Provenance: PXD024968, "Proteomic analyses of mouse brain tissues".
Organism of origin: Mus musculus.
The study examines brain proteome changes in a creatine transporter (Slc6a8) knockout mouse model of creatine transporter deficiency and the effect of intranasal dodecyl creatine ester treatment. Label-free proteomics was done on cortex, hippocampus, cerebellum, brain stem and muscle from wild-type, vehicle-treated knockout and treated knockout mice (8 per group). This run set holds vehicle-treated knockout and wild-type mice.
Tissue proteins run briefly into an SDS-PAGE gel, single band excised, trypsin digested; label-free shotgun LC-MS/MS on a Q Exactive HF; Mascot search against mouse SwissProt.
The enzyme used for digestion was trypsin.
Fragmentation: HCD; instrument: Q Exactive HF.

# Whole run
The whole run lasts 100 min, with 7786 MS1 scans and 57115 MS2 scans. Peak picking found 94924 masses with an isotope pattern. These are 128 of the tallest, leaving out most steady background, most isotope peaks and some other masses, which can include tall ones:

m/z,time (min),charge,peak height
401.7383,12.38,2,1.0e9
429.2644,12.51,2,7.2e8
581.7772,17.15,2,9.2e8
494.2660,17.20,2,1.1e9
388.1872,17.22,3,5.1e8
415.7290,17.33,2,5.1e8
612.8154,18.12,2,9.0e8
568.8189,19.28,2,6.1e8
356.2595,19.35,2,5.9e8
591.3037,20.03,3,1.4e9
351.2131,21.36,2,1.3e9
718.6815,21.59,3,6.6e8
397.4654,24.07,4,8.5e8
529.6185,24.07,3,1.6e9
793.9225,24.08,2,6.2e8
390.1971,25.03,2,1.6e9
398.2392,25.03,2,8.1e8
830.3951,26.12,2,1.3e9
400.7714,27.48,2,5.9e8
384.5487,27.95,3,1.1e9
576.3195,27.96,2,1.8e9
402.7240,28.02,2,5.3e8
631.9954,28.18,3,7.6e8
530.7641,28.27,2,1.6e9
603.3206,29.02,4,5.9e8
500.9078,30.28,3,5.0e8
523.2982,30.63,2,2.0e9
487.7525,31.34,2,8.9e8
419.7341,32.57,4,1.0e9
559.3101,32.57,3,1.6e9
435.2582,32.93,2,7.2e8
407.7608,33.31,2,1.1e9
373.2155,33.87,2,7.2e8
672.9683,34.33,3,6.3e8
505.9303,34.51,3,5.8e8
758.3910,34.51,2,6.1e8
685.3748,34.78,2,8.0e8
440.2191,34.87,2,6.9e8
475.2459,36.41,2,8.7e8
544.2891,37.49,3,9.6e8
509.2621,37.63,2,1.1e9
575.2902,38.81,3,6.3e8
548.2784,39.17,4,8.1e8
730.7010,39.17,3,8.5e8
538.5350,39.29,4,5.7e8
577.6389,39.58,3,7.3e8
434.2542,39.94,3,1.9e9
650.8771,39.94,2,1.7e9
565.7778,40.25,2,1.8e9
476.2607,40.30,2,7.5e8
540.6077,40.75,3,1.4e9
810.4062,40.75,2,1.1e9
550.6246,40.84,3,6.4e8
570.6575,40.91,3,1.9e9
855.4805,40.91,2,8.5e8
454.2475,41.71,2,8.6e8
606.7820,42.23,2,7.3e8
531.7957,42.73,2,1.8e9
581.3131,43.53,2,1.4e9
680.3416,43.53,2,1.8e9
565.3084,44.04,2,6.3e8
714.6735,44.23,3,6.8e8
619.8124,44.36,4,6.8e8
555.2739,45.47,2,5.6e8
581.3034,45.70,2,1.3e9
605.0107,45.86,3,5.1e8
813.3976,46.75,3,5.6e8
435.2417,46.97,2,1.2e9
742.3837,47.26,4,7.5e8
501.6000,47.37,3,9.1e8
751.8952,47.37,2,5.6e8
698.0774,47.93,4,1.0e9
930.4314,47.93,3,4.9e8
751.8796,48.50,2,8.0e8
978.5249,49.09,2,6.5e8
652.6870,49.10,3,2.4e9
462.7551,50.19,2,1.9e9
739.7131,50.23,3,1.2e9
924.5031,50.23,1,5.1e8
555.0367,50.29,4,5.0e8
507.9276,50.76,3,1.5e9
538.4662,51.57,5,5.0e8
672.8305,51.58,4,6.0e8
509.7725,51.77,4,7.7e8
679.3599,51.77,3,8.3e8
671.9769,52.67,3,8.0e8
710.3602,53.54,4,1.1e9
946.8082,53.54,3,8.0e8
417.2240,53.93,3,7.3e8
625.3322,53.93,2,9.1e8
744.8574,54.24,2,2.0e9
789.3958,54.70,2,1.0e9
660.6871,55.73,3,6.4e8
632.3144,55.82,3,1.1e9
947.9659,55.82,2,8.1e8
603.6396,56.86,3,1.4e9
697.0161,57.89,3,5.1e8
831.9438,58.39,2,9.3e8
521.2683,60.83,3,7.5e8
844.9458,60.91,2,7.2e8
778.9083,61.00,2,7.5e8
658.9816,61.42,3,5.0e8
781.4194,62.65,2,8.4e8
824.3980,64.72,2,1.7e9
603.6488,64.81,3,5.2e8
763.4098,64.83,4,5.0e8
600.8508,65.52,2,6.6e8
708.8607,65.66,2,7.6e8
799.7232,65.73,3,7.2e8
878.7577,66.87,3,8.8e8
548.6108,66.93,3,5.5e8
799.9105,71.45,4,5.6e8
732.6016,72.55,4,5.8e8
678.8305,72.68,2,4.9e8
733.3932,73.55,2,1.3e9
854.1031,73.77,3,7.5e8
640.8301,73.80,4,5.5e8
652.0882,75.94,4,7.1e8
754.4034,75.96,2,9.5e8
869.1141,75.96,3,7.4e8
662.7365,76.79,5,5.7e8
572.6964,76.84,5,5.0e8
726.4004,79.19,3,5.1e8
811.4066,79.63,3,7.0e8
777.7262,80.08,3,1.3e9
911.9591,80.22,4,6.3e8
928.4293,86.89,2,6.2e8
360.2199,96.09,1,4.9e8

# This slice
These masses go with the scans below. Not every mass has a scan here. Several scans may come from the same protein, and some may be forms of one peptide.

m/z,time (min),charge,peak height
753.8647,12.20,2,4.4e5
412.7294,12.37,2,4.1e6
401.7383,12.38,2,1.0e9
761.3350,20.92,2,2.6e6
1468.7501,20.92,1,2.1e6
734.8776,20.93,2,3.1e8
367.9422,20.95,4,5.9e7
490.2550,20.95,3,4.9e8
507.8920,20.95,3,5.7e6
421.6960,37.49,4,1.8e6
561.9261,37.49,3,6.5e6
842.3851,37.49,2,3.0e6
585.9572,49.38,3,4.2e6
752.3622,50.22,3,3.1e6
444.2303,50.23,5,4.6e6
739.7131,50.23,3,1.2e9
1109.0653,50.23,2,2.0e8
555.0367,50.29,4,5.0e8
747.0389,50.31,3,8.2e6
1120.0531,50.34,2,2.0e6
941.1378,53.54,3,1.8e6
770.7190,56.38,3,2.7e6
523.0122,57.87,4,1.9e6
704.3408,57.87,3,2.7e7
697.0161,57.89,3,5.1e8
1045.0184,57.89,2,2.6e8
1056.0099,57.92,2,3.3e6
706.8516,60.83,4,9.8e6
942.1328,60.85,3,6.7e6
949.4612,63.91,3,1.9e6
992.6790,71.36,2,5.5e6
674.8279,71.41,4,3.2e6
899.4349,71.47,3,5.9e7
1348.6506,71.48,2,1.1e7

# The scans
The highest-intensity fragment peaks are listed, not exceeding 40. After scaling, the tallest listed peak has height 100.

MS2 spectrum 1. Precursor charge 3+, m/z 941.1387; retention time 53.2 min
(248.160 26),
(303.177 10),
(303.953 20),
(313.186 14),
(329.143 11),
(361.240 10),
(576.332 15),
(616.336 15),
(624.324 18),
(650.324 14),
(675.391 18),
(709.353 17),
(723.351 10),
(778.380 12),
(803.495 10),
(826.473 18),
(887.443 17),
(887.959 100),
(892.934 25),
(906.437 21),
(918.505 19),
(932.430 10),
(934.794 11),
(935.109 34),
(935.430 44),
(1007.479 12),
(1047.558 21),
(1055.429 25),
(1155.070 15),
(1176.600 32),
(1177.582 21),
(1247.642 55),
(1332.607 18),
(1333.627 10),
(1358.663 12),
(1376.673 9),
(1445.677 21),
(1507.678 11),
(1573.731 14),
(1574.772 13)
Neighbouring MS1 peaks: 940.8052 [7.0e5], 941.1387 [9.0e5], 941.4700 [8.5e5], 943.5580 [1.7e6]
First choice: ALQEAHQQTLDDLQ[Ammonia-loss]AEEDKVNTLTK
Chance of being right: 0.70
From: Myosin-4 (Myh4, Q5SX39) (or a close relative), if the peptide is right
Peak labels:
mz,ion
248.160,y2
361.240,y3
576.332,y5
675.391,y6
803.495,y7
918.505,y8
1047.558,y9
1176.600,y10
1247.642,y11
624.324,y11++
1358.663,y12
1155.070,y20++
313.186,b3
650.324,b6
778.380,b7
906.437,b8
1007.479,b9
1332.607,b12-H2O
1445.677,b13-H2O
723.351,b13-H2O++
935.109,precursor-H2O+++
329.143,QEA internal

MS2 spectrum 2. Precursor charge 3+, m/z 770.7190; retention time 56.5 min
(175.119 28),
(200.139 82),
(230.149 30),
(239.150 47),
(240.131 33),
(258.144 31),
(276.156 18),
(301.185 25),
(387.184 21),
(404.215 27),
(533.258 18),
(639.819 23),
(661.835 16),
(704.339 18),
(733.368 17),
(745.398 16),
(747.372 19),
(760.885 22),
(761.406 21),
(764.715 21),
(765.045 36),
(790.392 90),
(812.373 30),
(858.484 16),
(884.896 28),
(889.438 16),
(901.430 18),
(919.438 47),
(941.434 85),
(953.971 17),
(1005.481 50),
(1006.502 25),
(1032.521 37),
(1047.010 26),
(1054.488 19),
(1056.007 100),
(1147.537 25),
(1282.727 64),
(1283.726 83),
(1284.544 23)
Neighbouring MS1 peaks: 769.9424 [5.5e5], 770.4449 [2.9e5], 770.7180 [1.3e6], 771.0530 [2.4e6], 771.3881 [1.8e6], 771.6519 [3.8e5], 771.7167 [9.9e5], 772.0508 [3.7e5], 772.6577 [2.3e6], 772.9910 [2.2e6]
First choice: no peptide assigned

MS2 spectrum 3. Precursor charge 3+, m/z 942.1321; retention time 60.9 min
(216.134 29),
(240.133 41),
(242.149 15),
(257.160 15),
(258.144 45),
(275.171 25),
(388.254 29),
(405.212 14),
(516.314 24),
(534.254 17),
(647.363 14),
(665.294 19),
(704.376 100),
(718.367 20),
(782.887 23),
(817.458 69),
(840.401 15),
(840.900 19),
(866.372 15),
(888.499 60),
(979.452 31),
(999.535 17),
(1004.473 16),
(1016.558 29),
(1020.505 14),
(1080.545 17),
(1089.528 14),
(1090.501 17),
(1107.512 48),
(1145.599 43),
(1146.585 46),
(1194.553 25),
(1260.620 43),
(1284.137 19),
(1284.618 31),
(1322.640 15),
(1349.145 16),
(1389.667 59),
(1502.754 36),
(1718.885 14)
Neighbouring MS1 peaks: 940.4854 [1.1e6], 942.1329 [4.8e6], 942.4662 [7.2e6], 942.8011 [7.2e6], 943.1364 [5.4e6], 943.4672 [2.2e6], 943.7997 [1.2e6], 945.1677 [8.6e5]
First choice: KEFEMSNLQSKIEDEQALGMQLQK
Chance of being right: 0.99
From: Myosin-4 (Myh4, Q5SX39) (or a close relative)
Peak labels:
mz,ion
275.171,y2
388.254,y3
516.314,y4
647.363,y5
704.376,y6
817.458,y7
888.499,y8
1016.558,y9
1145.599,y10
1260.620,y11
1389.667,y12
1502.754,y13
1080.545,y19++
1284.137,y22++
258.144,b2
405.212,b3
534.254,b4
665.294,b5
866.372,b7
979.452,b8
1107.512,b9
1194.553,b10
1322.640,b11
718.367,b12++
782.887,b13++
840.401,b14++
1004.473,b17++
1089.528,b19++
257.160,y2-H2O
999.535,y9-NH3
240.133,b2-H2O
1090.501,b9-NH3
216.134,SK internal
242.149,LQ internal
840.900,b14++ iso1

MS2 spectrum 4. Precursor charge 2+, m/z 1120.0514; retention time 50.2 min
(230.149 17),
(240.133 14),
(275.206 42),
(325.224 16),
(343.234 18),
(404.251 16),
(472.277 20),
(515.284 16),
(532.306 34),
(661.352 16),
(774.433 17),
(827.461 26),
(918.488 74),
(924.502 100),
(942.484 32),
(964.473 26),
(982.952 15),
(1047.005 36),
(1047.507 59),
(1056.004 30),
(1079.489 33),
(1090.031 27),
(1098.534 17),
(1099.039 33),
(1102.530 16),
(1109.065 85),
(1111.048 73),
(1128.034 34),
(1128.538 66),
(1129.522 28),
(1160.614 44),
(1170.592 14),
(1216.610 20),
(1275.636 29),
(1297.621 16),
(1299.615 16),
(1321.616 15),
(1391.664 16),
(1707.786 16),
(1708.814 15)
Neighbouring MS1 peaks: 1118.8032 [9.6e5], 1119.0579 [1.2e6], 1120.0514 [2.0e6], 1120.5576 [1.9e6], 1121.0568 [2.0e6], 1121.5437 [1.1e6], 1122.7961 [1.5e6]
First choice: TKLEQQVDDLEGSLEQEKK + a sodium ion in place of a proton (+21.982 Da) (site open)
Chance of being right: 0.90
From: Myosin-4 (Myh4, Q5SX39) (or a close relative)
Peak labels:
mz,ion
275.206,y2
404.251,y3
532.306,y4
661.352,y5
774.433,y6
918.488,y8
1160.614,y10
1275.636,y11
230.149,b2
343.234,b3
472.277,b4
827.461,b7
964.473,b8
1079.489,b9
1321.616,b11
1707.786,b15
982.952,b17++
1047.005,b18++
515.284,y4-NH3
325.224,b3-H2O
1111.048,precursor-H2O++
1047.507,b18++ iso1

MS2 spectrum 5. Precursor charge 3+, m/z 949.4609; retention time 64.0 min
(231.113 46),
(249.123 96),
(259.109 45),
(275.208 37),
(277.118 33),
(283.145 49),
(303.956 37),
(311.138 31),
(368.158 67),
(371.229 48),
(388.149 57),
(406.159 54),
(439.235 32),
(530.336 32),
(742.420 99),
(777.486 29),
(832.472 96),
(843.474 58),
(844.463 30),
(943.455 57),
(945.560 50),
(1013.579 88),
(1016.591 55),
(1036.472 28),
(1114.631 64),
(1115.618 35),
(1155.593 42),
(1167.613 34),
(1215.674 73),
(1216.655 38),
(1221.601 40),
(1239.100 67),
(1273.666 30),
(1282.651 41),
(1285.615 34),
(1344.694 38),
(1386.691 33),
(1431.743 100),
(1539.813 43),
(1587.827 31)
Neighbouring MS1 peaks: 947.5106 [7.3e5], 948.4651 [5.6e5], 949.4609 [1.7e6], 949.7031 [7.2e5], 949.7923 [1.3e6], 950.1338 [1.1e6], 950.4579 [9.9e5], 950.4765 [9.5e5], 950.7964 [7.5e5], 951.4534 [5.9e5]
First choice: EFEMSNLQSKIEDEQALGMQLQKK and a sodium ion in place of a proton (+21.982 Da), position not fixed by the fragments
Chance of being right: 0.40
From: Myosin-4 (Myh4, Q5SX39) (or a close relative), if the peptide is right
Peak labels:
mz,ion
275.208,y2
832.472,y7
945.560,y8
1016.591,y9
1155.593,y20++
277.118,b2
406.159,b3
1036.472,b18++
259.109,b2-H2O
388.149,b3-H2O
249.123,a2
943.455,precursor-H2O+++

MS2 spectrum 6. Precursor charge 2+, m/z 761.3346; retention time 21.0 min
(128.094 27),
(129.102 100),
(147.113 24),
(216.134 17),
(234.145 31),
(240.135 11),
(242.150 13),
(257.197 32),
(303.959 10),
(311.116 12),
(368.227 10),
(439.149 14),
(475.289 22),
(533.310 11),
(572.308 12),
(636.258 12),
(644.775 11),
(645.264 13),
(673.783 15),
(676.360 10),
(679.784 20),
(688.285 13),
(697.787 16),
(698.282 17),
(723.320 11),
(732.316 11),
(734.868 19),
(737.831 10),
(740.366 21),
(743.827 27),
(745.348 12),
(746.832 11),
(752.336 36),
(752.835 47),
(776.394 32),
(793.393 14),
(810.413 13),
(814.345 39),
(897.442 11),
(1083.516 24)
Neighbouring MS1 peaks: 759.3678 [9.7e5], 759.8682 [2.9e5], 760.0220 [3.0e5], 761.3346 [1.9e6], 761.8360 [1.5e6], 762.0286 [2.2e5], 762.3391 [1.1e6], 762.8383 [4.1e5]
First choice: KKEFEMSNLQSK, carrying an iron(III) ion in place of three protons (+52.911 Da) at an undetermined site
Chance of being right: 0.90
From: Myosin-4 (Myh4, Q5SX39) (or a close relative)
Peak labels:
mz,ion
147.113,y1
234.145,y2
475.289,y4
676.360,y6
1083.516,y9
257.197,b2
439.149,b3
644.775,b10++
688.285,b11++
129.102,y1-H2O
216.134,y2-H2O
572.308,y5-NH3
636.258,b10-NH3++
752.336,precursor-H2O++
752.835,precursor-H2O++ iso1

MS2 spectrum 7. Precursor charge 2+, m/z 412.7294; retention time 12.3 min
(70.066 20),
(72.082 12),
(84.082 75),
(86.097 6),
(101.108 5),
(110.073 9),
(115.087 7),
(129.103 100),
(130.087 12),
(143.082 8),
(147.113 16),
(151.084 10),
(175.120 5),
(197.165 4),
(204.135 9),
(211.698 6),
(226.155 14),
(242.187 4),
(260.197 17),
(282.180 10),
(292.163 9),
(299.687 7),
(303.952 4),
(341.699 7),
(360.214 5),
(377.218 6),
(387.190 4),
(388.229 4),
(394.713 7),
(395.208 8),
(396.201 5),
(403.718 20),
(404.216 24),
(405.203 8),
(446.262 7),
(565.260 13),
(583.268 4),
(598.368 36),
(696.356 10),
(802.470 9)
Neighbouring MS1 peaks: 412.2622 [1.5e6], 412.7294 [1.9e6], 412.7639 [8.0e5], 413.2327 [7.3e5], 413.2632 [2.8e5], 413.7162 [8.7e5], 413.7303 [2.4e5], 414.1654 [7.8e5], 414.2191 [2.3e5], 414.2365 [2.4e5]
First choice: KLEGDLK with a sodium ion in place of a proton (+21.982 Da); the site is not settled
Chance of being right: 0.45
Other possibilities: KLEGDIK, carrying a sodium ion in place of a proton (+21.982 Da) at an undetermined site (confidence 0.45)
These differ only by I and L, which have the same mass.
From: Myosin-4 (Myh4, Q5SX39) (or a close relative)
Peak labels (first sequence):
mz,ion
147.113,y1
260.197,y2
583.268,y5
696.356,y6
242.187,b2
565.260,b5
129.103,y1-H2O
130.087,y1-NH3
101.108,a1
404.216,precursor-NH3++
84.082,imm K-NH3
86.097,imm L/I

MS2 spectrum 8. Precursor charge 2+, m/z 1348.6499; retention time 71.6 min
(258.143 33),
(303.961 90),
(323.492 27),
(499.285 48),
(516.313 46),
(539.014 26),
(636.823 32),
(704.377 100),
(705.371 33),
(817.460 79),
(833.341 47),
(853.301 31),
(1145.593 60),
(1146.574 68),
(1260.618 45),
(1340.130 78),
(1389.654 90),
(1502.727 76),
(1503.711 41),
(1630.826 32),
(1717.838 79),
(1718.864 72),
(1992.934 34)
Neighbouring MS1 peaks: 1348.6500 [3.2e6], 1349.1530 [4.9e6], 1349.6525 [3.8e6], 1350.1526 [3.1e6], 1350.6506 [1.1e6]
Compared with scan 3, this peptide measures about 128.09 Da lighter. Recurring here: scan 3's y4, y6, y7, y10, y11, y12 and y13.
First choice: EFEMSNLQSKIEDEQALGMQLQK
Chance of being right: 0.90
From: Myosin-4 (Myh4, Q5SX39) (or a close relative)
Peak labels:
mz,ion
516.313,y4
704.377,y6
817.460,y7
1145.593,y10
1260.618,y11
1389.654,y12
1502.727,y13
1630.826,y14
1992.934,b17
258.143,y2-NH3
499.285,y4-NH3
833.341,b7-H2O
1340.130,precursor-NH3++

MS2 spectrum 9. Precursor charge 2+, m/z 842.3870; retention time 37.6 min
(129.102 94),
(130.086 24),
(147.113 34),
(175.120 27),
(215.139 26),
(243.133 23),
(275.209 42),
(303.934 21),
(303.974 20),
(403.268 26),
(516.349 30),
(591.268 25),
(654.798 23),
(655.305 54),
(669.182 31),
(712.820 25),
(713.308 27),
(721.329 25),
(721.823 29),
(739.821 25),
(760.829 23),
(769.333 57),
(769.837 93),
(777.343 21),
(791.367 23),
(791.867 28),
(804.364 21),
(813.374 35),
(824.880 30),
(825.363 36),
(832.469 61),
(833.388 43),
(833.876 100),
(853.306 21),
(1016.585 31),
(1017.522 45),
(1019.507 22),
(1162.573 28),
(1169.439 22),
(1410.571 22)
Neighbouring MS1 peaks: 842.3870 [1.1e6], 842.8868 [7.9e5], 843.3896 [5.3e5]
First choice: IEDEQALGMQLQKK + an iron(III) ion in place of three protons (+52.911 Da) (site open)
Chance of being right: 0.90
From: Myosin-4 (Myh4, Q5SX39) (or a close relative)
Peak labels:
mz,ion
147.113,y1
275.209,y2
403.268,y3
516.349,y4
832.469,y7
1016.585,y9
721.329,y12++
243.133,b2
769.333,b13++
129.102,y1-H2O
130.086,y1-NH3
712.820,y12-NH3++
777.343,y13-NH3++
760.829,b13-NH3++
215.139,a2
833.388,precursor-H2O++
833.876,precursor-NH3++
769.837,b13++ iso1

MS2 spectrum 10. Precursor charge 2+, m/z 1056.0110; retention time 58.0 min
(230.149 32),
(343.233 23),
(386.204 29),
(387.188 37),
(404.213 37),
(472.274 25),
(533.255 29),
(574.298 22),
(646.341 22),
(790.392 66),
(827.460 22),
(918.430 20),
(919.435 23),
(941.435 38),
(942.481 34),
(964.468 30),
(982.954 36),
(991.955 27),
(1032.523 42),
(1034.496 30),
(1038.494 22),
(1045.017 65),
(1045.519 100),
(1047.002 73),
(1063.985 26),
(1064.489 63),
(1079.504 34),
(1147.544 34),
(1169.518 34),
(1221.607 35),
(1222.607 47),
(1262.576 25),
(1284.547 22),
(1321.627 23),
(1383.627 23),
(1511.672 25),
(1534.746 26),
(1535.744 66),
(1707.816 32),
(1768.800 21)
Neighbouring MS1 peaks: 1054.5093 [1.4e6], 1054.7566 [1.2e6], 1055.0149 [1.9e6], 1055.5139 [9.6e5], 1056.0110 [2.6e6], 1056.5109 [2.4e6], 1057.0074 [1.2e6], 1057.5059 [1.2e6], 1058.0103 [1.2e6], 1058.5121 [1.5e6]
Against scan 4, this peptide measures about 128.08 Da lighter. Recurring here: scan 4's b2, b3, b4, b7, b9, b11, b15 and b17++. Shifted by that mass: that scan's y6 to 646.341 (y5 here), y8 to 790.392 (y7 here), y10 to 1032.523 (y9 here).
First choice: TKLEQQVDDLEGSLEQEK, carrying a sodium ion in place of a proton (+21.982 Da) at an undetermined site
Chance of being right: 0.90
From: Myosin-4 (Myh4, Q5SX39) (or a close relative)
Peak labels:
mz,ion
404.213,y3
533.255,y4
646.341,y5
790.392,y7
919.435,y8
1032.523,y9
1169.518,y10
1284.547,y11
1383.627,y12
1511.672,y13
1768.800,y15
941.435,y16++
230.149,b2
343.233,b3
472.274,b4
827.460,b7
942.481,b8
1079.504,b9
1321.627,b11
1707.816,b15
918.430,b16++
982.954,b17++
386.204,y3-H2O
387.188,y3-NH3
1047.002,precursor-H2O++

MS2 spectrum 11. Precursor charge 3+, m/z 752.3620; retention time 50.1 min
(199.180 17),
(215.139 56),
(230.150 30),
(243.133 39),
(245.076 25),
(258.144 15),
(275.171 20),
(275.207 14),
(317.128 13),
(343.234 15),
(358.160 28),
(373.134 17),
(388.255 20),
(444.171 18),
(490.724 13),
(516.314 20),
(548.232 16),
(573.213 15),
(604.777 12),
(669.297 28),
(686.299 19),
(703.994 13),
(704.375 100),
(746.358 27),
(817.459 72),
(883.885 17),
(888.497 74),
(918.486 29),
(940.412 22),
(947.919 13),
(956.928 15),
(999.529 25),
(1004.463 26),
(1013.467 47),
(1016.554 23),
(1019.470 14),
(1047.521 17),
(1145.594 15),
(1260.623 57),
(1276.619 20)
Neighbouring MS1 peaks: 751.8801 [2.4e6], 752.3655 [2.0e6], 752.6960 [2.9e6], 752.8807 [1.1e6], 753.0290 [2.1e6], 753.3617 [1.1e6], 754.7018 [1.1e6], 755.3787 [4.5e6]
First choice: TKLEQQVDDLEGSLEQEKK plus a calcium ion in place of two protons (+37.947 Da), site not determined
Chance of being right: 0.40
From: Myosin-4 (Myh4, Q5SX39) (or a close relative), if the peptide is right
Peak labels:
mz,ion
275.207,y2
918.486,y8
1047.521,y9
956.928,y16++
1013.467,y17++
230.150,b2
343.234,b3
490.724,b8++
548.232,b9++
604.777,b10++
669.297,b11++
258.144,y4-NH3++
883.885,y15-NH3++
947.919,y16-H2O++
1004.463,y17-H2O++
746.358,precursor-H2O+++
358.160,DLE internal

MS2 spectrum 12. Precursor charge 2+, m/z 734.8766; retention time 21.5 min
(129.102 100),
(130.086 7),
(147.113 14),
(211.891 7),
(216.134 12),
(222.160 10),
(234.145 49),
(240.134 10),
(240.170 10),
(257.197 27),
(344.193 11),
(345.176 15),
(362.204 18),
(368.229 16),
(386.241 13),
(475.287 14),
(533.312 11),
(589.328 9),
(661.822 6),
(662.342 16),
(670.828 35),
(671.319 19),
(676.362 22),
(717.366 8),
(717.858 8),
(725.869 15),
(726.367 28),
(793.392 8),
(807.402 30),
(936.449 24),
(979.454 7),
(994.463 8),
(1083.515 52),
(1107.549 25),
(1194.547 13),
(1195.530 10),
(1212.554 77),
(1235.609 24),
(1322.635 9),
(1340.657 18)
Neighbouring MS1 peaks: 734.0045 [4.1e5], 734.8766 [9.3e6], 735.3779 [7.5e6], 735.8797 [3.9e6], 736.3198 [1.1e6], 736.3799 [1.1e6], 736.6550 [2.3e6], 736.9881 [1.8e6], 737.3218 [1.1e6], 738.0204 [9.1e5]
Relative to scan 6, this peptide measures about 52.92 Da lighter. Recurring here: that scan's b2, y1, y2, y4, y6 and y9. Moved by the same mass, divided by the ion's charge: that scan's b3 to 386.241, b11++ to 661.822.
First choice: KKEFEMSNLQSK
Chance of being right: 0.99
From: Myosin-4 (Myh4, Q5SX39) (or a close relative)
Peak labels:
mz,ion
147.113,y1
234.145,y2
362.204,y3
475.287,y4
589.328,y5
676.362,y6
807.402,y7
936.449,y8
1083.515,y9
1212.554,y10
1340.657,y11
670.828,y11++
257.197,b2
386.241,b3
533.312,b4
662.342,b5
793.392,b6
994.463,b8
1107.549,b9
1235.609,b10
1322.635,b11
661.822,b11++
129.102,y1-H2O
130.086,y1-NH3
216.134,y2-H2O
344.193,y3-H2O
345.176,y3-NH3
1194.547,y10-H2O
1195.530,y10-NH3
240.170,b2-NH3
368.229,b3-H2O
725.869,precursor-H2O++
726.367,precursor-NH3++

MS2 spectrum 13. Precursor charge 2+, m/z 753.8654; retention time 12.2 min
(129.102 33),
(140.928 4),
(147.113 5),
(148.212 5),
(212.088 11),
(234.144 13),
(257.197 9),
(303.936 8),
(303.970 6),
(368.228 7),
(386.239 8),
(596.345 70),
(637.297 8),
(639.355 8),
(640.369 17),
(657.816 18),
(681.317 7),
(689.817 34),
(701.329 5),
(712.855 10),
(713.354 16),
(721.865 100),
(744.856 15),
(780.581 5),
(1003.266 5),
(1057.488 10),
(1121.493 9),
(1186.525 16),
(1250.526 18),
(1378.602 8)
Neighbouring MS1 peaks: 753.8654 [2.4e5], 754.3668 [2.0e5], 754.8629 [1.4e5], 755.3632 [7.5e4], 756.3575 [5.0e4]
First choice: KKEFEM[Oxidation]SNLQSK with a sodium ion in place of a proton (+21.982 Da); the site is not settled
Chance of being right: 0.40
From: Myosin-4 (Myh4, Q5SX39) (or a close relative), if the peptide is right
Peak labels:
mz,ion
147.113,y1
234.144,y2
1121.493,y9
1250.526,y10
1378.602,y11
689.817,y11++
257.197,b2
386.239,b3
637.297,b10++
129.102,y1-H2O
1057.488,y9-CH4SO
1186.525,y10-CH4SO
657.816,y11-CH4SO++
368.228,b3-H2O
721.865,precursor-CH4SO++
744.856,precursor-H2O++

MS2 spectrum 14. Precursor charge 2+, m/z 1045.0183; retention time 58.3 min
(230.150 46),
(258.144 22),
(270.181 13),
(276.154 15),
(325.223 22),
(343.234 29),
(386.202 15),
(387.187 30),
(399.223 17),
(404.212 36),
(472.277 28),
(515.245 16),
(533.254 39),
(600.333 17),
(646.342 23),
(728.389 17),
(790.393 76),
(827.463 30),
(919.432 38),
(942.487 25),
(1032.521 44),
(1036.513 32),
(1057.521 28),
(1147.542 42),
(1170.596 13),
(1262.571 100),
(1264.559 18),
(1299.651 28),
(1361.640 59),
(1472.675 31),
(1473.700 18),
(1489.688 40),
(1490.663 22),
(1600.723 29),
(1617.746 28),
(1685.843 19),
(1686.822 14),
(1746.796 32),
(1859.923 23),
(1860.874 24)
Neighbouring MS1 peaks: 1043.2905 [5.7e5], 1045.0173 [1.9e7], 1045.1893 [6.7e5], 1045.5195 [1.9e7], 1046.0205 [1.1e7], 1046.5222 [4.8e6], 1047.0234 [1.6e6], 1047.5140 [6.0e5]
Compared with scan 10, the neutral mass is about 21.99 Da lighter. Recurring here: that scan's b7, b8, y3, y4, y5, y7, y8 and y9. Moved by the same mass: that scan's b9 to 1057.521, b11 to 1299.651, b15 to 1685.843, y10 to 1147.542, y11 to 1262.571.
First choice: TKLEQQVDDLEGSLEQEK
Chance of being right: 0.99
From: Myosin-4 (Myh4, Q5SX39) (or a close relative)
Peak labels:
mz,ion
276.154,y2
404.212,y3
533.254,y4
646.342,y5
790.393,y7
919.432,y8
1032.521,y9
1147.542,y10
1262.571,y11
1361.640,y12
1489.688,y13
1617.746,y14
1746.796,y15
230.150,b2
343.234,b3
472.277,b4
600.333,b5
728.389,b6
827.463,b7
942.487,b8
1057.521,b9
1170.596,b10
1299.651,b11
1685.843,b15
258.144,y2-H2O
386.202,y3-H2O
387.187,y3-NH3
515.245,y4-H2O
1472.675,y13-NH3
1600.723,y14-NH3
325.223,b3-H2O
1036.513,precursor-NH3++

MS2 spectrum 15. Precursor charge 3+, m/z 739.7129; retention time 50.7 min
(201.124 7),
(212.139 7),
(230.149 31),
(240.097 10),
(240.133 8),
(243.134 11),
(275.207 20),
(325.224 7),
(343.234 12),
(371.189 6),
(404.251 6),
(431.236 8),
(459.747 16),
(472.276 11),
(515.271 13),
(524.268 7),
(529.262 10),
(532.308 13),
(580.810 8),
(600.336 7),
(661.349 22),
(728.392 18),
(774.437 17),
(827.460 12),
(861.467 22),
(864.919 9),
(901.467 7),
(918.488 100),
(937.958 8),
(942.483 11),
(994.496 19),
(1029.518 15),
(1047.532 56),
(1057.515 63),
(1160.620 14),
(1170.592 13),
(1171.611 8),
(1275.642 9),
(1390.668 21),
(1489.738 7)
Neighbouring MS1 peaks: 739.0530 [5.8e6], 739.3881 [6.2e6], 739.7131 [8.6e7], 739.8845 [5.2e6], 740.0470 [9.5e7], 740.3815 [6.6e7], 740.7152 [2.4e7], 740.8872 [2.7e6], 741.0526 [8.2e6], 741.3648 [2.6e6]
Relative to scan 4, this peptide measures about 21.97 Da lighter. The peaks in common include that scan's y2, y3, y4, y5, y6, y8, y10 and y11. Moved by the same mass: that scan's b8 to 942.483, b9 to 1057.515.
First choice: TKLEQQVDDLEGSLEQEKK
Chance of being right: 0.99
From: Myosin-4 (Myh4, Q5SX39) (or a close relative)
Peak labels:
mz,ion
275.207,y2
404.251,y3
532.308,y4
661.349,y5
774.437,y6
861.467,y7
431.236,y7++
918.488,y8
459.747,y8++
1047.532,y9
524.268,y9++
1160.620,y10
580.810,y10++
1275.642,y11
1390.668,y12
1489.738,y13
937.958,y16++
994.496,y17++
230.149,b2
343.234,b3
472.276,b4
600.336,b5
728.392,b6
827.460,b7
942.483,b8
1057.515,b9
529.262,b9++
1170.592,b10
901.467,y8-NH3
1029.518,y9-H2O
864.919,y15-NH3++
212.139,b2-H2O
325.224,b3-H2O
201.124,SL internal
243.134,LE internal

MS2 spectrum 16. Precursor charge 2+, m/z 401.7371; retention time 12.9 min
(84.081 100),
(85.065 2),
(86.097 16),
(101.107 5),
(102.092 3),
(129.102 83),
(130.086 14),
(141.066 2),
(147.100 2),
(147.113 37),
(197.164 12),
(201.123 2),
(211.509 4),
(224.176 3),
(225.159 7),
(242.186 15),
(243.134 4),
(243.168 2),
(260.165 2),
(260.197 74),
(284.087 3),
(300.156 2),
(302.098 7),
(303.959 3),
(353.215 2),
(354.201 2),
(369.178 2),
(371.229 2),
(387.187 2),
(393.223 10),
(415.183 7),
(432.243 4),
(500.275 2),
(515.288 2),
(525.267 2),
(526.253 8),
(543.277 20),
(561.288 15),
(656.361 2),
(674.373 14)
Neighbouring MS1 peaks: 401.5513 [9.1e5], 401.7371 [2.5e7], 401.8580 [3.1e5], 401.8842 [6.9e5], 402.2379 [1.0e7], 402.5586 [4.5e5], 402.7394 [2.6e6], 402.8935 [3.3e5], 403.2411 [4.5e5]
First choice: KLEGDLK
Chance of being right: 0.50
Other possibilities: KLEGDIK (confidence 0.50)
These differ only by I and L, which have the same mass.
From: Myosin-4 (Myh4, Q5SX39) (or a close relative)
Peak labels (first sequence):
mz,ion
147.113,y1
260.197,y2
432.243,y4
561.288,y5
674.373,y6
242.186,b2
371.229,b3
543.277,b5
656.361,b6
129.102,y1-H2O
130.086,y1-NH3
243.168,y2-NH3
224.176,b2-H2O
225.159,b2-NH3
353.215,b3-H2O
354.201,b3-NH3
525.267,b5-H2O
526.253,b5-NH3
101.107,a1
393.223,precursor-NH3++
243.134,LE internal
284.087,EGD-H2O internal
300.156,LEG internal
302.098,EGD internal
415.183,LEGD internal
84.081,imm K-NH3
86.097,imm L/I

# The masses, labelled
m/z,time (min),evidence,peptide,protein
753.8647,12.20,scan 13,"KKEFEM[Oxidation]SNLQSK, carrying a sodium ion in place of a proton (+21.982 Da) at an undetermined site (only a guess)","Myh4 (or a close relative), if the peptide is right"
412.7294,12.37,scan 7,KLEGDLK + a sodium ion in place of a proton (+21.982 Da) (site open) (I or L uncertain),Myh4 (or a close relative)
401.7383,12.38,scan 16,KLEGDLK (I or L uncertain),Myh4 (or a close relative)
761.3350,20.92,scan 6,"KKEFEMSNLQSK plus an iron(III) ion in place of three protons (+52.911 Da), site not determined",Myh4 (or a close relative)
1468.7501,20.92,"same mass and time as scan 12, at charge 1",KKEFEMSNLQSK,Myh4 (or a close relative)
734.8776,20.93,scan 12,KKEFEMSNLQSK,Myh4 (or a close relative)
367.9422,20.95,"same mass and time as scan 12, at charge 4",KKEFEMSNLQSK,Myh4 (or a close relative)
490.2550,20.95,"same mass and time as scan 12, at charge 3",KKEFEMSNLQSK,Myh4 (or a close relative)
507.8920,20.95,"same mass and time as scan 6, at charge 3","KKEFEMSNLQSK, carrying an iron(III) ion in place of three protons (+52.911 Da) at an undetermined site",Myh4 (or a close relative)
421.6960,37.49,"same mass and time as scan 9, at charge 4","IEDEQALGMQLQKK and an iron(III) ion in place of three protons (+52.911 Da), position not fixed by the fragments",Myh4 (or a close relative)
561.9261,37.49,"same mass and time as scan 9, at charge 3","IEDEQALGMQLQKK and an iron(III) ion in place of three protons (+52.911 Da), position not fixed by the fragments",Myh4 (or a close relative)
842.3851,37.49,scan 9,IEDEQALGMQLQKK with an iron(III) ion in place of three protons (+52.911 Da) (unlocalised),Myh4 (or a close relative)
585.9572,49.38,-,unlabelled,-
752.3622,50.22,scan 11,TKLEQQVDDLEGSLEQEKK with a calcium ion in place of two protons (+37.947 Da); the site is not settled (only a guess),"Myh4 (or a close relative), if the peptide is right"
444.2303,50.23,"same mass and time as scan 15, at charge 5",TKLEQQVDDLEGSLEQEKK,Myh4 (or a close relative)
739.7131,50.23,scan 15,TKLEQQVDDLEGSLEQEKK,Myh4 (or a close relative)
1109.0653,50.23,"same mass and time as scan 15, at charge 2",TKLEQQVDDLEGSLEQEKK,Myh4 (or a close relative)
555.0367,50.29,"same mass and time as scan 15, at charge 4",TKLEQQVDDLEGSLEQEKK,Myh4 (or a close relative)
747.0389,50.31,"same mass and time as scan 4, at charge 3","TKLEQQVDDLEGSLEQEKK and a sodium ion in place of a proton (+21.982 Da), position not fixed by the fragments",Myh4 (or a close relative)
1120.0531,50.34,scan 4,"TKLEQQVDDLEGSLEQEKK plus a sodium ion in place of a proton (+21.982 Da), site not determined",Myh4 (or a close relative)
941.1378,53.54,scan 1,ALQEAHQQTLDDLQ[Ammonia-loss]AEEDKVNTLTK (uncertain),"Myh4 (or a close relative), if the peptide is right"
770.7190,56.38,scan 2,unlabelled,-
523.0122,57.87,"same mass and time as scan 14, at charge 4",TKLEQQVDDLEGSLEQEK,Myh4 (or a close relative)
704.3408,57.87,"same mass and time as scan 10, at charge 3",TKLEQQVDDLEGSLEQEK with a sodium ion in place of a proton (+21.982 Da) (unlocalised),Myh4 (or a close relative)
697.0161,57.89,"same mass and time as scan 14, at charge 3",TKLEQQVDDLEGSLEQEK,Myh4 (or a close relative)
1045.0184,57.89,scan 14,TKLEQQVDDLEGSLEQEK,Myh4 (or a close relative)
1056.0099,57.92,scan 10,TKLEQQVDDLEGSLEQEK with a sodium ion in place of a proton (+21.982 Da) (unlocalised),Myh4 (or a close relative)
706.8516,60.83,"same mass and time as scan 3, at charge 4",KEFEMSNLQSKIEDEQALGMQLQK,Myh4 (or a close relative)
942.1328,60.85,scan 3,KEFEMSNLQSKIEDEQALGMQLQK,Myh4 (or a close relative)
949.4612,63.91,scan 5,EFEMSNLQSKIEDEQALGMQLQKK with a sodium ion in place of a proton (+21.982 Da); the site is not settled (only a guess),"Myh4 (or a close relative), if the peptide is right"
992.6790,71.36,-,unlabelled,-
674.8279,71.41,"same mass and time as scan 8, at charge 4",EFEMSNLQSKIEDEQALGMQLQK,Myh4 (or a close relative)
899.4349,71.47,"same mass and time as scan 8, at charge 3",EFEMSNLQSKIEDEQALGMQLQK,Myh4 (or a close relative)
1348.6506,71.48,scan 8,EFEMSNLQSKIEDEQALGMQLQK,Myh4 (or a close relative)

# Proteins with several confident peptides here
- Scans 3, 4, 6, 7, 8, 9, 10, 12, 14, 15 and 16: 7 peptides of Myosin-4 (Myh4, Q5SX39). These scans cover residues 1029-1047, 1058-1064 and 1086-1111 of its 1939 residues. Each could also come from a close relative. Scans 1, 5, 11 and 13 may belong here too.